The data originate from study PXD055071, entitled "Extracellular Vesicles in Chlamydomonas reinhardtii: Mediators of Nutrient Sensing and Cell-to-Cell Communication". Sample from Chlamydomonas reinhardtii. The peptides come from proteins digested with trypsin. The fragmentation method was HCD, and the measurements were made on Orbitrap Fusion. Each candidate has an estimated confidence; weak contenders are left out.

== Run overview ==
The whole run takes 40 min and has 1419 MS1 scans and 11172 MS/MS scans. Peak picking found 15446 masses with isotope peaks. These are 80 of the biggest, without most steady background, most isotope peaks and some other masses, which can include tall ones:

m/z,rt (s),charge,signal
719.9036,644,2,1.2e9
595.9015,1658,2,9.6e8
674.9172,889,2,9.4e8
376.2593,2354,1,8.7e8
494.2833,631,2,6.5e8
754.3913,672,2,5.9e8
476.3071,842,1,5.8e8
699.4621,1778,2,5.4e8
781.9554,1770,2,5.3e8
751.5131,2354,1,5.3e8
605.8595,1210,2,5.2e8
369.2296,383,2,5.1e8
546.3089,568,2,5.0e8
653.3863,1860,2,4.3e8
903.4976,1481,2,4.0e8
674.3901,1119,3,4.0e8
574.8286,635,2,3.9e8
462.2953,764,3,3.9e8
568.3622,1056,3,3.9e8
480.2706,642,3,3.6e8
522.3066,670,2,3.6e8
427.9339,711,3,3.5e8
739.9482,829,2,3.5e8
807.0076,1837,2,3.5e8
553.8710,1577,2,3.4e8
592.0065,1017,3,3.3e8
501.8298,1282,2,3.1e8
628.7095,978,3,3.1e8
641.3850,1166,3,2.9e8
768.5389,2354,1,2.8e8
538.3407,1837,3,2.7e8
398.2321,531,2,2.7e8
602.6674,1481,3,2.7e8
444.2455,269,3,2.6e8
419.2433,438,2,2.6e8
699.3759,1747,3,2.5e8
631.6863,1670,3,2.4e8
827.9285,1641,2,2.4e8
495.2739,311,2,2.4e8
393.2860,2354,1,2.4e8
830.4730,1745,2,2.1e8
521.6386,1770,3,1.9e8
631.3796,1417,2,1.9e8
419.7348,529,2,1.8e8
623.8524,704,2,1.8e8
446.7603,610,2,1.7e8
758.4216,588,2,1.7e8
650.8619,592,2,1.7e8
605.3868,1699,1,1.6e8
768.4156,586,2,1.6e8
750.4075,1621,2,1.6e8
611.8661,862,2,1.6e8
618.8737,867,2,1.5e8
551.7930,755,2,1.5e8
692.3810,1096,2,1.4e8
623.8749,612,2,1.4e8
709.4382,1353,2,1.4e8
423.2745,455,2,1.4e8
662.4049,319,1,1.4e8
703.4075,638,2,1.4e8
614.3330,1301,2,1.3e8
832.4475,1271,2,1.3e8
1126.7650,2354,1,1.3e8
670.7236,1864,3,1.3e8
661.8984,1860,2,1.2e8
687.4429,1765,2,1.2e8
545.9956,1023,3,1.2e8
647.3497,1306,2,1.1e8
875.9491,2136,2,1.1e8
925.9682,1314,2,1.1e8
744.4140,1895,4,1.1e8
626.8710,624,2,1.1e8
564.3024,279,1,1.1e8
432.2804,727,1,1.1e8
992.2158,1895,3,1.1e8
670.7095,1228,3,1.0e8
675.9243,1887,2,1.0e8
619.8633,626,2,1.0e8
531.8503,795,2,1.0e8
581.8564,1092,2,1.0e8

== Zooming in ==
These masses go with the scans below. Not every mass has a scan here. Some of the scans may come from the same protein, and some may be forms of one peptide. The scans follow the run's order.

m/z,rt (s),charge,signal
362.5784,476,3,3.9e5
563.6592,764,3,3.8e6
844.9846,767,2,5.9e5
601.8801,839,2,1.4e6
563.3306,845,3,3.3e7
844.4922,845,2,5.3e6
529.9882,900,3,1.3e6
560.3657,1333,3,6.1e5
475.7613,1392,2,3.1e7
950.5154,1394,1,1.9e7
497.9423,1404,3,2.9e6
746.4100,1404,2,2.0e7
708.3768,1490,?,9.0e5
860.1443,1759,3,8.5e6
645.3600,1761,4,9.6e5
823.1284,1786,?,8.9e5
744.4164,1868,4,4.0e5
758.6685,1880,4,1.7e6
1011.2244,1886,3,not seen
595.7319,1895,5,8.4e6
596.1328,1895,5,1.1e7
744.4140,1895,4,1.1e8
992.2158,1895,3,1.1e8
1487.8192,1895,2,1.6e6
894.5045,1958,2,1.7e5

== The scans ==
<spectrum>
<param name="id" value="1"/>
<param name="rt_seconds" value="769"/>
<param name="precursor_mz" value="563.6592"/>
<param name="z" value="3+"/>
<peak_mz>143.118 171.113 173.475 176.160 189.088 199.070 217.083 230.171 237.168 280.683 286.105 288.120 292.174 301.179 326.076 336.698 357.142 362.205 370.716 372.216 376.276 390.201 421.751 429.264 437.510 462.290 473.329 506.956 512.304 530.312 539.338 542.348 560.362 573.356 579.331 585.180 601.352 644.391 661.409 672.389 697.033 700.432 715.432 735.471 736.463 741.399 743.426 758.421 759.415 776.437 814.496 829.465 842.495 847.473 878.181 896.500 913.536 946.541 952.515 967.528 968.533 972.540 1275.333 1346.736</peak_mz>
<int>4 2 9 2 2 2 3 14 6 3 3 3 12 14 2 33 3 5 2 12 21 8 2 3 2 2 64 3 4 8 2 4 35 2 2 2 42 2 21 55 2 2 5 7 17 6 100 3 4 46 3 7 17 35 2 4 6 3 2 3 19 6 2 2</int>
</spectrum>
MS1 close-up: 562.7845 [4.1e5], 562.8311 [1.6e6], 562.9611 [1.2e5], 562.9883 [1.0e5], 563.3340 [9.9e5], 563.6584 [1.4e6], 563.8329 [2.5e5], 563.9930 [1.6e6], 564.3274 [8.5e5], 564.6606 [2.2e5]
Candidates:
  (+229.16)-GAATAAAVAN(+0.98)TSPK(+229.16) (0.99)
From: Uncharacterized protein (CHLRE_09g392867v5, A0A2K3DCH9)
Ion assignments:
743.426: b7
473.329: y2
672.389: b6
776.437: y5
601.352: b5
560.362: y3
847.473: y6
376.276: y1
661.409: y4
842.495: b8
230.171: intact tag
530.312: b4
829.465: y6-H2O
913.536: b9
237.168: y2²⁺
715.432: a7
542.348: y3-H2O
759.415: y5-NH3
512.304: b4-H2O
143.118: int AV-CO
758.421: y5-H2O
946.541: y7
429.264: b3
217.083: int N(+0.98)T
288.120: int AN(+0.98)T
280.683: y3²⁺
814.496: a8
644.391: a6
171.113: int AV
573.356: a5
189.088: int TS
199.070: int N(+0.98)T-H2O

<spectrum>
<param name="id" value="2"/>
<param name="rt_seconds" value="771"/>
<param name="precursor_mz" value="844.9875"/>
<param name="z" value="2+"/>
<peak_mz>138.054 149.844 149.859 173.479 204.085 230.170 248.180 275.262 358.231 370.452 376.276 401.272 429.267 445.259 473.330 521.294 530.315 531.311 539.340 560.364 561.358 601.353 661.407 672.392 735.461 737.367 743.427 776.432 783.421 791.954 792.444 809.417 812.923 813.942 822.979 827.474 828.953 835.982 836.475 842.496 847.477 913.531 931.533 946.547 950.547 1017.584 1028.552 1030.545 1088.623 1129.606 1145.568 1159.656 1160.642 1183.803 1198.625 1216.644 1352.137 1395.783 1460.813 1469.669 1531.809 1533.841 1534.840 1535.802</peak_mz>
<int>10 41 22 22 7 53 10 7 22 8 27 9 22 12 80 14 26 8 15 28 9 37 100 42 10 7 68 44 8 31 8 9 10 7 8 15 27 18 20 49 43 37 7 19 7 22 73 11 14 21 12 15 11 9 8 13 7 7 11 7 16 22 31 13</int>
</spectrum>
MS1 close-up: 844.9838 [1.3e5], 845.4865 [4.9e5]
Same neutral mass as scan 1, in a different charge state and at about the same time. Shared peaks include scan 1's b9, y1, y2, y3, y4, y5, y6 and y7.
Candidates:
  (+229.16)-GAATAAAVAN(+0.98)TSPK(+229.16) (0.99)
From: Uncharacterized protein (CHLRE_09g392867v5, A0A2K3DCH9)
Ion assignments:
661.407: y4
473.330: y2
1028.552: b10
743.427: b7
230.170: intact tag
842.496: b8
776.432: y5
847.477: y6
672.392: b6
913.531: b9
601.353: b5
560.364: y3
376.276: y1
530.315: b4
1017.584: y8
429.267: b3
358.231: b2
1129.606: b11
836.475: p-NH3²⁺
946.547: y7
835.982: p-H2O²⁺
1159.656: y10
1088.623: y9
1216.644: b12
401.272: a3
1198.625: b12-H2O

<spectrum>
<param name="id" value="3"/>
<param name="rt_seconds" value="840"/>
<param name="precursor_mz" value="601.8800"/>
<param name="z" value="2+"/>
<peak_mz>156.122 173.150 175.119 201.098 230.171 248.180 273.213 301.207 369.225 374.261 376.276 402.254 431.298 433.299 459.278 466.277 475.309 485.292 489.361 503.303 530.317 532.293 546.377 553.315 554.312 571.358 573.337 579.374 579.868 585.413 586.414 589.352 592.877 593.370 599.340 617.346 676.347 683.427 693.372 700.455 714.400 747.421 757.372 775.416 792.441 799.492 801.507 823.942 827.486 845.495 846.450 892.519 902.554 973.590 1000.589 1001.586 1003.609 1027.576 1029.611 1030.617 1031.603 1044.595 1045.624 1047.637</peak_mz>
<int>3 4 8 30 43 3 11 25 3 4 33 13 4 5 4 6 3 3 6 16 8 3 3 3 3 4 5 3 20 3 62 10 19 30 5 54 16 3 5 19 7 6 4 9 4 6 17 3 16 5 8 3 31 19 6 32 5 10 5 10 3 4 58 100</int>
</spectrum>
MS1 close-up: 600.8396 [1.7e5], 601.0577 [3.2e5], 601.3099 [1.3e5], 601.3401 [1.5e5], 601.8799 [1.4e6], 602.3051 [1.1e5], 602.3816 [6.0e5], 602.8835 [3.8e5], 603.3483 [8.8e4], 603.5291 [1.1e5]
Candidates:
  (+229.16)-ATTNPLK(+229.16) (0.99)
From: Uncharacterized protein (CHLRE_09g392867v5, A0A2K3DCH9)
Ion assignments:
586.414: y3
617.346: b4
230.171: intact tag
376.276: y1
902.554: y6
593.370: p-NH3²⁺
301.207: b1
592.877: p-H2O²⁺
700.455: y4
801.507: y5
827.486: b6
503.303: b3
402.254: b2
273.213: a1
589.352: a4
714.400: b5
799.492: a6
489.361: y2
599.340: b4-H2O
374.261: a2
475.309: a3
485.292: b3-H2O
683.427: y4-NH3

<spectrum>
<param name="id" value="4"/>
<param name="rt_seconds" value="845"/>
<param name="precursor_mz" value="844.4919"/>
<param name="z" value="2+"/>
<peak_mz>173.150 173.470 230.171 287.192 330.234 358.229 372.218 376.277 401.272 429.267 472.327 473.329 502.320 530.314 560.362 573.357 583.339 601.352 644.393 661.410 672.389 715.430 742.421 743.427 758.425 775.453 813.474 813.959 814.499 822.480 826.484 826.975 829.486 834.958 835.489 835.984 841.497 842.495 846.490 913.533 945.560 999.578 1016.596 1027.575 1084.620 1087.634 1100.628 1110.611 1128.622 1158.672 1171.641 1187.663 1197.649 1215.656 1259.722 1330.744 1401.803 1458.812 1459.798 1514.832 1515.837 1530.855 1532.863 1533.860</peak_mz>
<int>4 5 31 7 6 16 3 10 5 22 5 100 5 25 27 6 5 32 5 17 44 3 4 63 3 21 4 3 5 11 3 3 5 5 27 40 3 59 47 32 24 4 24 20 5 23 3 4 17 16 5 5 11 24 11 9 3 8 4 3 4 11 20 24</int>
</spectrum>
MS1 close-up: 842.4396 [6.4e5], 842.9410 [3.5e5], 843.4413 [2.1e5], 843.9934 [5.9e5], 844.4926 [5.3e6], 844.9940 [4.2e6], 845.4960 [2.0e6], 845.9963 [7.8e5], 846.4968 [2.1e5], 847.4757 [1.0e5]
Against scan 1, this peptide measures about 0.99 Da lighter. Recurring here: scan 1's b6, b7, b8, b9, y1, y2, y3 and y4. Shifted by that mass: that scan's y5 to 775.453, y6 to 846.490, y7 to 945.560.
Candidates:
  (+229.16)-GAATAAAVANTSPK(+229.16) (0.99)
From: Uncharacterized protein (CHLRE_09g392867v5, A0A2K3DCH9)
Ion assignments:
473.329: y2
743.427: b7
842.495: b8
846.490: y6
672.389: b6
835.984: p-NH3²⁺
913.533: b9
601.352: b5
230.171: intact tag
560.362: y3
835.489: p-H2O²⁺
530.314: b4
1016.596: y8
1215.656: b12
945.560: y7
1087.634: y9
429.267: b3
775.453: y5
1027.575: b10
661.410: y4
1128.622: b11
358.229: b2
1158.672: y10
1259.722: y11
1197.649: b12-H2O
376.277: y1
1330.744: y12
287.192: b1
573.357: a5
330.234: a2
401.272: a3
1187.663: a12
644.393: a6
502.320: a4
814.499: a8
583.339: b5-H2O
1110.611: b11-H2O
999.578: y8-NH3
715.430: a7
1401.803: y13
758.425: y5-NH3
1100.628: a11

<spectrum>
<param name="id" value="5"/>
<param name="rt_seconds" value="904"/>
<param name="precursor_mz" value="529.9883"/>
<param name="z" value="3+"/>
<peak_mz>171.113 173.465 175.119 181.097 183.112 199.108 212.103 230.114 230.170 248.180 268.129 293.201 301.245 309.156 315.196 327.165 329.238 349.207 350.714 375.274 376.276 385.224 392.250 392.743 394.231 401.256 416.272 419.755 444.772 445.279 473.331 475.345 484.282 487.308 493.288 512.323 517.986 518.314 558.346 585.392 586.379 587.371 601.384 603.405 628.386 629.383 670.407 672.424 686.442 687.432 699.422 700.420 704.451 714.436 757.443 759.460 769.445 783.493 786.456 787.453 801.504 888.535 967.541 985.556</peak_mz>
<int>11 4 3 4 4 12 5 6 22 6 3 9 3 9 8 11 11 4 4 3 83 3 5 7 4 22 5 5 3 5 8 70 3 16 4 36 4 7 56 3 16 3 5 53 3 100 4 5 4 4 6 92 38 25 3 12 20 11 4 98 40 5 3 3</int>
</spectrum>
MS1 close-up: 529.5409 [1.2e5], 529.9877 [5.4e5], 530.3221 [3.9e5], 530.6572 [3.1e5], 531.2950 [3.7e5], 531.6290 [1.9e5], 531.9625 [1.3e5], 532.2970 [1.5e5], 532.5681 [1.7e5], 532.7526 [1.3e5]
Candidates:
  (+229.16)-VSAAAASPTQVK(+229.16) (0.99)
From: Uncharacterized protein (CHLRE_09g392867v5, A0A2K3DCH9)
Ion assignments:
629.383: b5
787.453: b7
700.420: b6
376.276: y1
475.345: y2
558.346: b4
603.405: y3
801.504: y5
704.451: y4
230.170: intact tag
401.256: y5²⁺
769.445: b7-H2O
487.308: b3
586.379: y3-NH3
759.460: a7
199.108: int PT
329.238: b1
783.493: y5-H2O
171.113: int PT-CO
327.165: int PTQ
309.156: int PTQ-H2O
392.743: y5-NH3²⁺
230.114: int TQ
392.250: y5-H2O²⁺
601.384: a5
416.272: b2
672.424: a6
888.535: y6
212.103: int TQ-H2O
686.442: y4-H2O
181.097: int PT-H2O
585.392: y3-H2O
985.556: b9
967.541: b9-H2O
301.245: a1
444.772: y6²⁺

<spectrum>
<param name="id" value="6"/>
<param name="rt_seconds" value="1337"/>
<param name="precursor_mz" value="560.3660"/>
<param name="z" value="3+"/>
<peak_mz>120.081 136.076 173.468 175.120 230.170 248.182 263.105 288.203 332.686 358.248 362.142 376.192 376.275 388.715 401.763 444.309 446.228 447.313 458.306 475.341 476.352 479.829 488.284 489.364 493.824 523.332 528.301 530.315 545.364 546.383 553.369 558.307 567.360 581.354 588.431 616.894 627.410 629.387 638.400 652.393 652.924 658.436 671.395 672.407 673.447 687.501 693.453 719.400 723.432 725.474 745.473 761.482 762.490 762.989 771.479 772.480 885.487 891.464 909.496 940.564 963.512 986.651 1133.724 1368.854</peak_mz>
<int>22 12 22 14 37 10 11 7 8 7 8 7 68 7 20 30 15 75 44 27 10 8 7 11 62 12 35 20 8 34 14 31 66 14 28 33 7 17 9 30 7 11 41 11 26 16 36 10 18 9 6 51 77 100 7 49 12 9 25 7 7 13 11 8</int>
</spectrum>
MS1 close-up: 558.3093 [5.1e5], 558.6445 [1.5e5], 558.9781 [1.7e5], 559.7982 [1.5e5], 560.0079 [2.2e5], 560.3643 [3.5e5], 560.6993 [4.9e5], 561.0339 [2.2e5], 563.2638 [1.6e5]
Candidates:
  (+229.16)-K(+229.16)AGSLAFVAK(+229.16) (0.99)
From: Uncharacterized protein (CHLRE_09g392867v5, A0A2K3DCH9)
Ion assignments:
447.313: y2
376.275: y1
567.360: b7²⁺
493.824: b6²⁺
458.306: b5²⁺
230.170: intact tag
693.453: y4
546.383: y3
616.894: b8²⁺
120.081: Imm-F
401.763: b4²⁺
687.501: a3
986.651: b6
1133.724: b7
358.248: b3²⁺

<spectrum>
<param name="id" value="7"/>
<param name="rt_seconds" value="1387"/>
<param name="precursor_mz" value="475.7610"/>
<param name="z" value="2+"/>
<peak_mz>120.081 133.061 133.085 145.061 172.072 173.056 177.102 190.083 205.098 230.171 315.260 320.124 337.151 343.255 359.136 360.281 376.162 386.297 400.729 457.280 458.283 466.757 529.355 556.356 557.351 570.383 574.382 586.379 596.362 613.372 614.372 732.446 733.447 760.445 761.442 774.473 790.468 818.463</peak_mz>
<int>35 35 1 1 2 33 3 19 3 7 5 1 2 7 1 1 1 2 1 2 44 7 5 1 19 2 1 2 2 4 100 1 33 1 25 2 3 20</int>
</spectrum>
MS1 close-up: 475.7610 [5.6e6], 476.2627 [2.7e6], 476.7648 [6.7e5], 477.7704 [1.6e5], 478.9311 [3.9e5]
Candidates:
  (+229.16)-IDVGFGN (0.99)
From: Uncharacterized protein (CHLRE_09g392867v5, A0A2K3DCH9)
Ion assignments:
614.372: b4
458.283: b2
120.081: Imm-F
133.061: y1
173.056: y2-NH3
733.447: a5
761.442: b5
818.463: b6
190.083: y2
557.351: b3
343.255: b1
230.171: intact tag
466.757: p-H2O²⁺
315.260: a1
529.355: a3
205.098: int GF
177.102: int GF-CO
790.468: a6
586.379: a4
596.362: b4-H2O
172.072: y2-H2O
337.151: y3
376.162: y4-H2O
320.124: y3-NH3

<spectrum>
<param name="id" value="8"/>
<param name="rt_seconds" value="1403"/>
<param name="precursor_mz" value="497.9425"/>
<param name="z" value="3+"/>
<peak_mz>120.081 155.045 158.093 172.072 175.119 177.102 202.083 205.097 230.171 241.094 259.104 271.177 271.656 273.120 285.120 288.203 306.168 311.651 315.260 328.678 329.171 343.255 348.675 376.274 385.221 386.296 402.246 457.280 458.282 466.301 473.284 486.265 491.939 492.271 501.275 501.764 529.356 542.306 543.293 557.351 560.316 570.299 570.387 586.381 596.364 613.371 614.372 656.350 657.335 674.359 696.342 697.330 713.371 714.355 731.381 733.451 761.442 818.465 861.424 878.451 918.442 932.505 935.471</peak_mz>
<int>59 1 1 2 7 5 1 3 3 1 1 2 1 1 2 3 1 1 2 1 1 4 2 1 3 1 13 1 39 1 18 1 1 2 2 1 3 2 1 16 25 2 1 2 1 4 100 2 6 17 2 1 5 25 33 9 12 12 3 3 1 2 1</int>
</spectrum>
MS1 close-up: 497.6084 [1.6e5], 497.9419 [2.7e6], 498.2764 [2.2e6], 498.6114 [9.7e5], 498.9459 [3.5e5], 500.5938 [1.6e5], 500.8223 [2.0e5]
Relative to scan 7, the neutral mass is about 541.30 Da heavier. Recurring here: that scan's b1, b2, b3, b4, b5 and b6. Moved by the same mass: scan 7's y1 to 674.359 (y6 here), y2 to 731.381 (y7 here), y3 to 878.451 (y8 here).
Candidates:
  (+229.16)-IDVGFGNSANLR (0.99)
From: Uncharacterized protein (CHLRE_09g392867v5, A0A2K3DCH9)
Ion assignments:
614.372: b4
120.081: Imm-F
458.282: b2
731.381: y7
714.355: y7-NH3
560.316: y5
473.284: y4
674.359: y6
557.351: b3
402.246: y3
761.442: b5
818.465: b6
733.451: a5
175.119: y1
657.335: y6-NH3
177.102: int GF-CO
713.371: y7-H2O
343.255: b1
230.171: intact tag
529.356: a3
861.424: y8-NH3
385.221: y3-NH3
288.203: y2
878.451: y8
205.097: int GF
932.505: b7
172.072: int GN
315.260: a1
656.350: y6-H2O
271.177: y2-NH3
586.381: a4
542.306: y5-H2O
492.271: p-NH3³⁺
918.442: y9-NH3
596.364: b4-H2O
491.939: p-H2O³⁺
328.678: y6-H2O²⁺
935.471: y9
271.656: y5-H2O²⁺
202.083: int NS
329.171: y6-NH3²⁺
158.093: y1-NH3
543.293: y5-NH3
259.104: int GNS
241.094: int GNS-H2O
273.120: int NSA

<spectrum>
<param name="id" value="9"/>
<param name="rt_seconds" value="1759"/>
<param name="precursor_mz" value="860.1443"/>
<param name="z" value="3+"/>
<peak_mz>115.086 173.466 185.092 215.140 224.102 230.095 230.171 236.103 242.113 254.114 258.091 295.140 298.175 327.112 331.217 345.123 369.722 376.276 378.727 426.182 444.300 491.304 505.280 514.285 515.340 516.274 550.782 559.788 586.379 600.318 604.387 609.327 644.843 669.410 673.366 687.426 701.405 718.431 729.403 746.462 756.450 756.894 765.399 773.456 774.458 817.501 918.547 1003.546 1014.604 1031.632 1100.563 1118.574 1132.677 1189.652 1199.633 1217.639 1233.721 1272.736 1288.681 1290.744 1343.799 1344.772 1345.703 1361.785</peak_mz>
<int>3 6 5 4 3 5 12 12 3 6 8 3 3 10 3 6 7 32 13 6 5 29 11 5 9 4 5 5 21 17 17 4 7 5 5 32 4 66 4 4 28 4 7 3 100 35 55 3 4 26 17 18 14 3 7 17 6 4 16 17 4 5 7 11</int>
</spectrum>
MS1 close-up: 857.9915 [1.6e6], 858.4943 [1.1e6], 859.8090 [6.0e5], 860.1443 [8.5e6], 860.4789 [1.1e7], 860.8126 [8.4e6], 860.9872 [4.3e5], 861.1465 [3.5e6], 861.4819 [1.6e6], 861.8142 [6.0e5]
Candidates:
  (+229.16)-TLAATSPC(+57.02)SVAGTTLTVNLDK(+229.16) (0.99)
From: Uncharacterized protein (CHLRE_09g392867v5, A0A2K3DCH9)
Ion assignments:
774.458: b6
718.431: y4
918.547: y6
817.501: y5
376.276: y1
687.426: b5
491.304: y2
756.450: b6-H2O
1031.632: y7
586.379: b4
1118.574: b9
1217.639: b10
1290.744: y10
1100.563: b9-H2O
604.387: y3
1288.681: b11
1132.677: y8
230.171: intact tag
1361.785: y11
327.112: int SPC(+57.02)-H2O
515.340: b3
258.091: int PC(+57.02)
1199.633: b10-H2O
1345.703: b12
345.123: int SPC(+57.02)
1233.721: y9
444.300: b2
185.092: int SP
230.095: int PC(+57.02)-CO
669.410: b5-H2O
701.405: y4-NH3
746.462: a6
1272.736: y10-H2O
1014.604: y7-NH3
215.140: int TL
1189.652: a10
331.217: b1

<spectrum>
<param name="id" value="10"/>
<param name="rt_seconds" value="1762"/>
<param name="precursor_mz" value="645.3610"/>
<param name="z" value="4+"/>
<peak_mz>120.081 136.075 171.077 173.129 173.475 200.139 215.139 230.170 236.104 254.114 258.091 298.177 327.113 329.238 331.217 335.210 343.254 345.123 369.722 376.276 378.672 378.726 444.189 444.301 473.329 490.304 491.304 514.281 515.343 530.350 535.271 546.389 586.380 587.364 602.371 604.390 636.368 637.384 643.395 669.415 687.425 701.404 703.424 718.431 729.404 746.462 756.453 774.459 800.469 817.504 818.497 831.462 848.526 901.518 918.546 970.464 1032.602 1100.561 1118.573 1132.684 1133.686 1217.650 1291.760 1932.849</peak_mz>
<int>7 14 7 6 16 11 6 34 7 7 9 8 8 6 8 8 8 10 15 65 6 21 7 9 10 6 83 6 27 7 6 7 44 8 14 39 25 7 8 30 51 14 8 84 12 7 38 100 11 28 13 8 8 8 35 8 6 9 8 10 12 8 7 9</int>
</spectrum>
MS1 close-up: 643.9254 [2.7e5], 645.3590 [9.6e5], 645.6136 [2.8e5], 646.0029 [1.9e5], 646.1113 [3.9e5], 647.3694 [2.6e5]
Same neutral mass as scan 9, at another charge and at about the same time. The peaks in common include scan 9's b10, y1, y2, y3, y4, y5, y6 and y8.
Candidates:
  (+229.16)-TLAATSPC(+57.02)SVAGTTLTVNLDK(+229.16) (0.99)
From: Uncharacterized protein (CHLRE_09g392867v5, A0A2K3DCH9)
Ion assignments:
774.459: b6
718.431: y4
491.304: y2
376.276: y1
687.425: b5
586.380: b4
604.390: y3
756.453: b6-H2O
918.546: y6
230.170: intact tag
669.415: b5-H2O
817.504: y5
515.343: b3
701.404: y4-NH3
1133.686: y8 isotope
800.469: y5-NH3
1132.684: y8
345.123: int SPC(+57.02)
444.301: b2
258.091: int PC(+57.02)
1100.561: b9-H2O
327.113: int SPC(+57.02)-H2O
587.364: y3-NH3
1217.650: b10
901.518: y6-NH3
1118.573: b9
331.217: b1
444.189: int PC(+57.02)SV
746.462: a6
215.139: int TL

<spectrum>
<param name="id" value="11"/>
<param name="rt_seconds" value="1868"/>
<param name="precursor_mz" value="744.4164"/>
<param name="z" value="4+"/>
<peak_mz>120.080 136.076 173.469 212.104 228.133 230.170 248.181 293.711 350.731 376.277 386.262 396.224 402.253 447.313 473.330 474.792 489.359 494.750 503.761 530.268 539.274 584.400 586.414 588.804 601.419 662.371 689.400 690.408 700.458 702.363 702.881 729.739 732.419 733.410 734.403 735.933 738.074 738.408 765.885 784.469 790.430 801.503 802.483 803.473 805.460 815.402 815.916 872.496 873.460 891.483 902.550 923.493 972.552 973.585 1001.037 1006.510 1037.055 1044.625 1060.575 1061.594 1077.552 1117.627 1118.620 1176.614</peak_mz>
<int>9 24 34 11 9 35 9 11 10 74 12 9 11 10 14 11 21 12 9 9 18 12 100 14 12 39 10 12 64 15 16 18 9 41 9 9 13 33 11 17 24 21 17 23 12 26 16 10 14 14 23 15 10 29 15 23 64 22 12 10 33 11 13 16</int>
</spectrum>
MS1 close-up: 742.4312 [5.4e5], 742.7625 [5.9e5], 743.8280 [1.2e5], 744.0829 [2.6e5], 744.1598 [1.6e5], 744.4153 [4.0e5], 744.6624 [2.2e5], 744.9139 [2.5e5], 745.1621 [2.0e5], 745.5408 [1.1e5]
Relative to scan 3, the neutral mass is about 1771.89 Da heavier. Shared peaks include scan 3's b2, y1, y2, y3, y4, y5 and y6.
Candidates:
  (+229.16)-ATPYAGTDAVNIAAANSLAATTNPLK(+229.16) (0.99)
From: Uncharacterized protein (CHLRE_09g392867v5, A0A2K3DCH9)
Ion assignments:
586.414: y3
376.277: y1
700.458: y4
733.410: b5
662.371: b4
230.170: intact tag
1077.552: b9
973.585: y7
136.076: Imm-Y
790.430: b6
1006.510: b8
902.550: y6
1044.625: y8
489.359: y2
801.503: y5
784.469: y5-NH3
1176.614: b10
891.483: b7
873.460: b7-H2O
293.711: y3²⁺
402.253: b2
212.104: int NP
350.731: y4²⁺
228.133: int NI

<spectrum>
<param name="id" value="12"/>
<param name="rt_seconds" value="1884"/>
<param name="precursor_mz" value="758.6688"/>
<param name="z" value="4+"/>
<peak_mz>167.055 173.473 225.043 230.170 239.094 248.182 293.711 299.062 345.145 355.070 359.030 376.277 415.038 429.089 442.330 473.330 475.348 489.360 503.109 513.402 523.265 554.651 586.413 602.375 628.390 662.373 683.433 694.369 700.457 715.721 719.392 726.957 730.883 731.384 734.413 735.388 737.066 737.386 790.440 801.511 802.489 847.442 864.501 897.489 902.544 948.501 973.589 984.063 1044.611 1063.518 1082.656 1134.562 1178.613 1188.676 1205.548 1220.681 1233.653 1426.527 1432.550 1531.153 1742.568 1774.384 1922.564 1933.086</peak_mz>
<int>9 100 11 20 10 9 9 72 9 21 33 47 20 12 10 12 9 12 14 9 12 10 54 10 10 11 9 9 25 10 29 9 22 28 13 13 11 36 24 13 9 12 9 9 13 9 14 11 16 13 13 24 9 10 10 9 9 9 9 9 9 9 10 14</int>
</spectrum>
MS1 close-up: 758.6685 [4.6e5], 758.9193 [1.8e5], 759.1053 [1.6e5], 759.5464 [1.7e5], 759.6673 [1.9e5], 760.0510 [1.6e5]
Candidates: not identified

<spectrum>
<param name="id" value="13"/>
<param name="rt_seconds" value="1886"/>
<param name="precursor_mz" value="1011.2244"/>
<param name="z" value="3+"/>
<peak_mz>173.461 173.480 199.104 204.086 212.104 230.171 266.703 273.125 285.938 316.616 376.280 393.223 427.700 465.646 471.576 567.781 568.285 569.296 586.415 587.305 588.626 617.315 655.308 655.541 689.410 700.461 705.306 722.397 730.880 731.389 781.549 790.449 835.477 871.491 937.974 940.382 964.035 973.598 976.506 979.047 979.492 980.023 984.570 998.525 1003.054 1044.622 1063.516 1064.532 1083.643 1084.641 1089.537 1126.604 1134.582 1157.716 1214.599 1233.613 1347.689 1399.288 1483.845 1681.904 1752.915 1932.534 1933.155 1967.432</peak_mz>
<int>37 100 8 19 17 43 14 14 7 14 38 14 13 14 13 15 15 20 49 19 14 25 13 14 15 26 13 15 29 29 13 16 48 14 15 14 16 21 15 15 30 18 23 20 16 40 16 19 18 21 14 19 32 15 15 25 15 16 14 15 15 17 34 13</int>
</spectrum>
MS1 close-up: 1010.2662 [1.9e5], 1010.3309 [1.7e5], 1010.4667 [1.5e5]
Candidates:
  (+229.16)-ATPYAGTD(+57.02)AVNIAAANSLAATTNPLK(+229.16) (0.30)
From: Uncharacterized protein (CHLRE_09g392867v5, A0A2K3DCH9), if the peptide is right
Ion assignments:
586.415: y3
230.171: intact tag
1044.622: y8
376.280: y1
1134.582: b9
700.461: y4
1233.613: b10
973.598: y7
1063.516: b8
790.449: b6
1347.689: b11
1157.716: y9
1483.845: y13-NH3

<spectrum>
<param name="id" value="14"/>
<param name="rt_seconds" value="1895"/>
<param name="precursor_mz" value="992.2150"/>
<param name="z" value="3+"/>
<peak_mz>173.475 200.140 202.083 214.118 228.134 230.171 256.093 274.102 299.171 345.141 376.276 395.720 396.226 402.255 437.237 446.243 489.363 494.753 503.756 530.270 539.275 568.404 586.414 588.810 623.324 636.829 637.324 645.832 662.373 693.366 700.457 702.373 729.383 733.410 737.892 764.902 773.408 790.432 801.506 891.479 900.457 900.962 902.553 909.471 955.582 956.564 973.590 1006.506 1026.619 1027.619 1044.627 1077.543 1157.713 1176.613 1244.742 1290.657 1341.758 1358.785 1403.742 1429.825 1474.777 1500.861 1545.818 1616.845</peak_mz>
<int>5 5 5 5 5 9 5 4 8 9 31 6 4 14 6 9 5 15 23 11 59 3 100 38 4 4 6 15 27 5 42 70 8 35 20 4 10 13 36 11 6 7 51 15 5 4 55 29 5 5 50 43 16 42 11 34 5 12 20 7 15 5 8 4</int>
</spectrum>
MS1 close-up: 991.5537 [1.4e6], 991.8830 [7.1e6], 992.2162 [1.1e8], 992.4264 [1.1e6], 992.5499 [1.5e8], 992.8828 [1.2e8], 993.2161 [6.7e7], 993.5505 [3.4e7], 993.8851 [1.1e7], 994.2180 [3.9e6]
Same neutral mass as scan 11, at another charge and at about the same time. Shared peaks include scan 11's y1, y2, y3, y4, y5, y6, y7 and y8.
Candidates:
  (+229.16)-ATPYAGTDAVNIAAANSLAATTNPLK(+229.16) (0.99)
From: Uncharacterized protein (CHLRE_09g392867v5, A0A2K3DCH9)
Ion assignments:
586.414: y3
973.590: y7
902.553: y6
1044.627: y8
1077.543: b9
700.457: y4
1176.613: b10
801.506: y5
733.410: b5
1290.657: b11
376.276: y1
1006.506: b8
662.373: b4
1403.742: b12
1157.713: y9
1474.777: b13
402.255: b2
790.432: b6
1358.785: y11
891.479: b7
1244.742: y10
230.171: intact tag
345.141: int AGTD
1545.818: b14
299.171: int NIA
1429.825: y12
228.134: int NI
1027.619: y8-H2O isotope
1500.861: y13
489.363: y2
200.140: int NI-CO
202.083: int NS
955.582: y7-H2O
214.118: int VN
1026.619: y8-H2O
1341.758: y11-NH3
256.093: int GTD-H2O
274.102: int GTD
956.564: y7-NH3
1616.845: b15
568.404: y3-H2O

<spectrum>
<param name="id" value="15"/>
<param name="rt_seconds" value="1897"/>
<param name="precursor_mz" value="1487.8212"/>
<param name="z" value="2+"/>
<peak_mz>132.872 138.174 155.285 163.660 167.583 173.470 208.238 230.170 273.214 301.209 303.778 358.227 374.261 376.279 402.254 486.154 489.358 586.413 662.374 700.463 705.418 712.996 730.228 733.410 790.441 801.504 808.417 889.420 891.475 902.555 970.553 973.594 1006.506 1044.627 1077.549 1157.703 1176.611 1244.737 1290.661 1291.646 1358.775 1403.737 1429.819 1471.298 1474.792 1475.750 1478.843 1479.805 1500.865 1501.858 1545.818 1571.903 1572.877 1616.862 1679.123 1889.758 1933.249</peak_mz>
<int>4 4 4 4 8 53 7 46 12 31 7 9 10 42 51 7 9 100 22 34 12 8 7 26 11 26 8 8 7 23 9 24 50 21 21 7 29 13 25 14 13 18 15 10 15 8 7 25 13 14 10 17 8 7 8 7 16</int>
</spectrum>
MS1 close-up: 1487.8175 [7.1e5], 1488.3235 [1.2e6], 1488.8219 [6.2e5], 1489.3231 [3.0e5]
Same neutral mass as scan 14, at another charge and at about the same time. Shared peaks include that scan's y6, y7, y8, y9, y10, y11, y12 and y13.
Candidates:
  (+229.16)-ATPYAGTDAVNIAAANSLAATTNPLK(+229.16) (0.99)
From: Uncharacterized protein (CHLRE_09g392867v5, A0A2K3DCH9)
Ion assignments:
586.413: y3
402.254: b2
1006.506: b8
230.170: intact tag
376.279: y1
700.463: y4
301.209: b1
1176.611: b10
801.504: y5
733.410: b5
1290.661: b11
973.594: y7
902.555: y6
662.374: b4
1044.627: y8
1077.549: b9
1403.737: b12
1571.903: y14
1474.792: b13
1429.819: y12
1501.858: y13 isotope
1500.865: y13
1244.737: y10
1358.775: y11
705.418: a5
273.214: a1
790.441: b6
1545.818: b14
374.261: a2
489.358: y2
1616.862: b15
1157.703: y9
891.475: b7

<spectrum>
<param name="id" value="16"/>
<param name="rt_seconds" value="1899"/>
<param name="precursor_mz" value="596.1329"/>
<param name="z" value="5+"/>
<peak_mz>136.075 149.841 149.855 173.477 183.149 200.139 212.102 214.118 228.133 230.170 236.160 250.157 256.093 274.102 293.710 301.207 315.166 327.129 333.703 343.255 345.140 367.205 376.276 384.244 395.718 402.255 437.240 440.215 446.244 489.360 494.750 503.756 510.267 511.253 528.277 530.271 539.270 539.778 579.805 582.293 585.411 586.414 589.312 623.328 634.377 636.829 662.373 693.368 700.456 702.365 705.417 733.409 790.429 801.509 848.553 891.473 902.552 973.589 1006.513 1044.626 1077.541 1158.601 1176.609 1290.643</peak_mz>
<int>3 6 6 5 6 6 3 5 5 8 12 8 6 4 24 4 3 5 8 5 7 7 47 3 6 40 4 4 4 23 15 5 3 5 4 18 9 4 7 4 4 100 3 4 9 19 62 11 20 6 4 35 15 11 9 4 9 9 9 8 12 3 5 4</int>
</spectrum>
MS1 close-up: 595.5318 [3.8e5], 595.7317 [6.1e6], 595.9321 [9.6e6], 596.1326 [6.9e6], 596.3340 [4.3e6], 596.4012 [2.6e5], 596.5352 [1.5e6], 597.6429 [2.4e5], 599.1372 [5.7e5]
Candidates:
  (+229.16)-ATPYAGTDAVNIAAANSLAATTNPLK(+229.16) isolated at M+2 (0.98)
From: Uncharacterized protein (CHLRE_09g392867v5, A0A2K3DCH9)
Ion assignments:
586.414: y3
662.373: b4
376.276: y1
402.255: b2
733.409: b5
293.710: y3²⁺
489.360: y2
700.456: y4
790.429: b6
1077.541: b9
801.509: y5
1006.513: b8
973.589: y7
902.552: y6
634.377: a4
230.170: intact tag
1044.626: y8
345.140: int AGTD
256.093: int GTD-H2O
200.139: int NI-CO
214.118: int VN
228.133: int NI
1176.609: b10
705.417: a5
274.102: int GTD
1290.643: b11
301.207: b1
891.473: b7
384.244: b2-H2O
315.166: int NSL
1158.601: b10-H2O
136.075: Imm-Y
212.102: int NP

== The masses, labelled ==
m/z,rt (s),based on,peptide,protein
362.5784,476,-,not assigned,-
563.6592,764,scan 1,(+229.16)-GAATAAAVAN(+0.98)TSPK(+229.16),Uncharacterized protein (A0A2K3DCH9)
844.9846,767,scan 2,(+229.16)-GAATAAAVAN(+0.98)TSPK(+229.16),Uncharacterized protein (A0A2K3DCH9)
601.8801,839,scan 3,(+229.16)-ATTNPLK(+229.16),Uncharacterized protein (A0A2K3DCH9)
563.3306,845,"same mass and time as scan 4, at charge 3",(+229.16)-GAATAAAVANTSPK(+229.16),Uncharacterized protein (A0A2K3DCH9)
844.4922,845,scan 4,(+229.16)-GAATAAAVANTSPK(+229.16),Uncharacterized protein (A0A2K3DCH9)
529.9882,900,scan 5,(+229.16)-VSAAAASPTQVK(+229.16),Uncharacterized protein (A0A2K3DCH9)
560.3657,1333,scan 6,(+229.16)-K(+229.16)AGSLAFVAK(+229.16),Uncharacterized protein (A0A2K3DCH9)
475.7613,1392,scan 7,(+229.16)-IDVGFGN,Uncharacterized protein (A0A2K3DCH9)
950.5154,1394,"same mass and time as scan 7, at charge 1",(+229.16)-IDVGFGN,Uncharacterized protein (A0A2K3DCH9)
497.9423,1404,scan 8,(+229.16)-IDVGFGNSANLR,Uncharacterized protein (A0A2K3DCH9)
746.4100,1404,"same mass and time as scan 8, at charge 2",(+229.16)-IDVGFGNSANLR,Uncharacterized protein (A0A2K3DCH9)
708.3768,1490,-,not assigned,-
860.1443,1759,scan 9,(+229.16)-TLAATSPC(+57.02)SVAGTTLTVNLDK(+229.16),Uncharacterized protein (A0A2K3DCH9)
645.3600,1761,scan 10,(+229.16)-TLAATSPC(+57.02)SVAGTTLTVNLDK(+229.16),Uncharacterized protein (A0A2K3DCH9)
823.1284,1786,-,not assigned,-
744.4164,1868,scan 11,(+229.16)-ATPYAGTDAVNIAAANSLAATTNPLK(+229.16),Uncharacterized protein (A0A2K3DCH9)
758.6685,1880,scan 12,not assigned,-
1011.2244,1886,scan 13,(+229.16)-ATPYAGTD(+57.02)AVNIAAANSLAATTNPLK(+229.16) (only a guess),"Uncharacterized protein (A0A2K3DCH9), if the peptide is right"
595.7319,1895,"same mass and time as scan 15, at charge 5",(+229.16)-ATPYAGTDAVNIAAANSLAATTNPLK(+229.16),Uncharacterized protein (A0A2K3DCH9)
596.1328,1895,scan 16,(+229.16)-ATPYAGTDAVNIAAANSLAATTNPLK(+229.16) isolated at M+2,Uncharacterized protein (A0A2K3DCH9)
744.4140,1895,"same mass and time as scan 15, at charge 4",(+229.16)-ATPYAGTDAVNIAAANSLAATTNPLK(+229.16),Uncharacterized protein (A0A2K3DCH9)
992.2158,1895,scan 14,(+229.16)-ATPYAGTDAVNIAAANSLAATTNPLK(+229.16),Uncharacterized protein (A0A2K3DCH9)
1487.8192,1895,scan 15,(+229.16)-ATPYAGTDAVNIAAANSLAATTNPLK(+229.16),Uncharacterized protein (A0A2K3DCH9)
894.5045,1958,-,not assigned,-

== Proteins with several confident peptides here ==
- Scans 1, 2, 3, 4, 5, 6, 7, 8, 9, 10, 11, 14, 15 and 16: 8 peptides of Uncharacterized protein (CHLRE_09g392867v5, A0A2K3DCH9). These scans cover residues 2945-2970, 2993-3004 and 3034-3089 of its 4389 residues. Scan 13 may belong here too.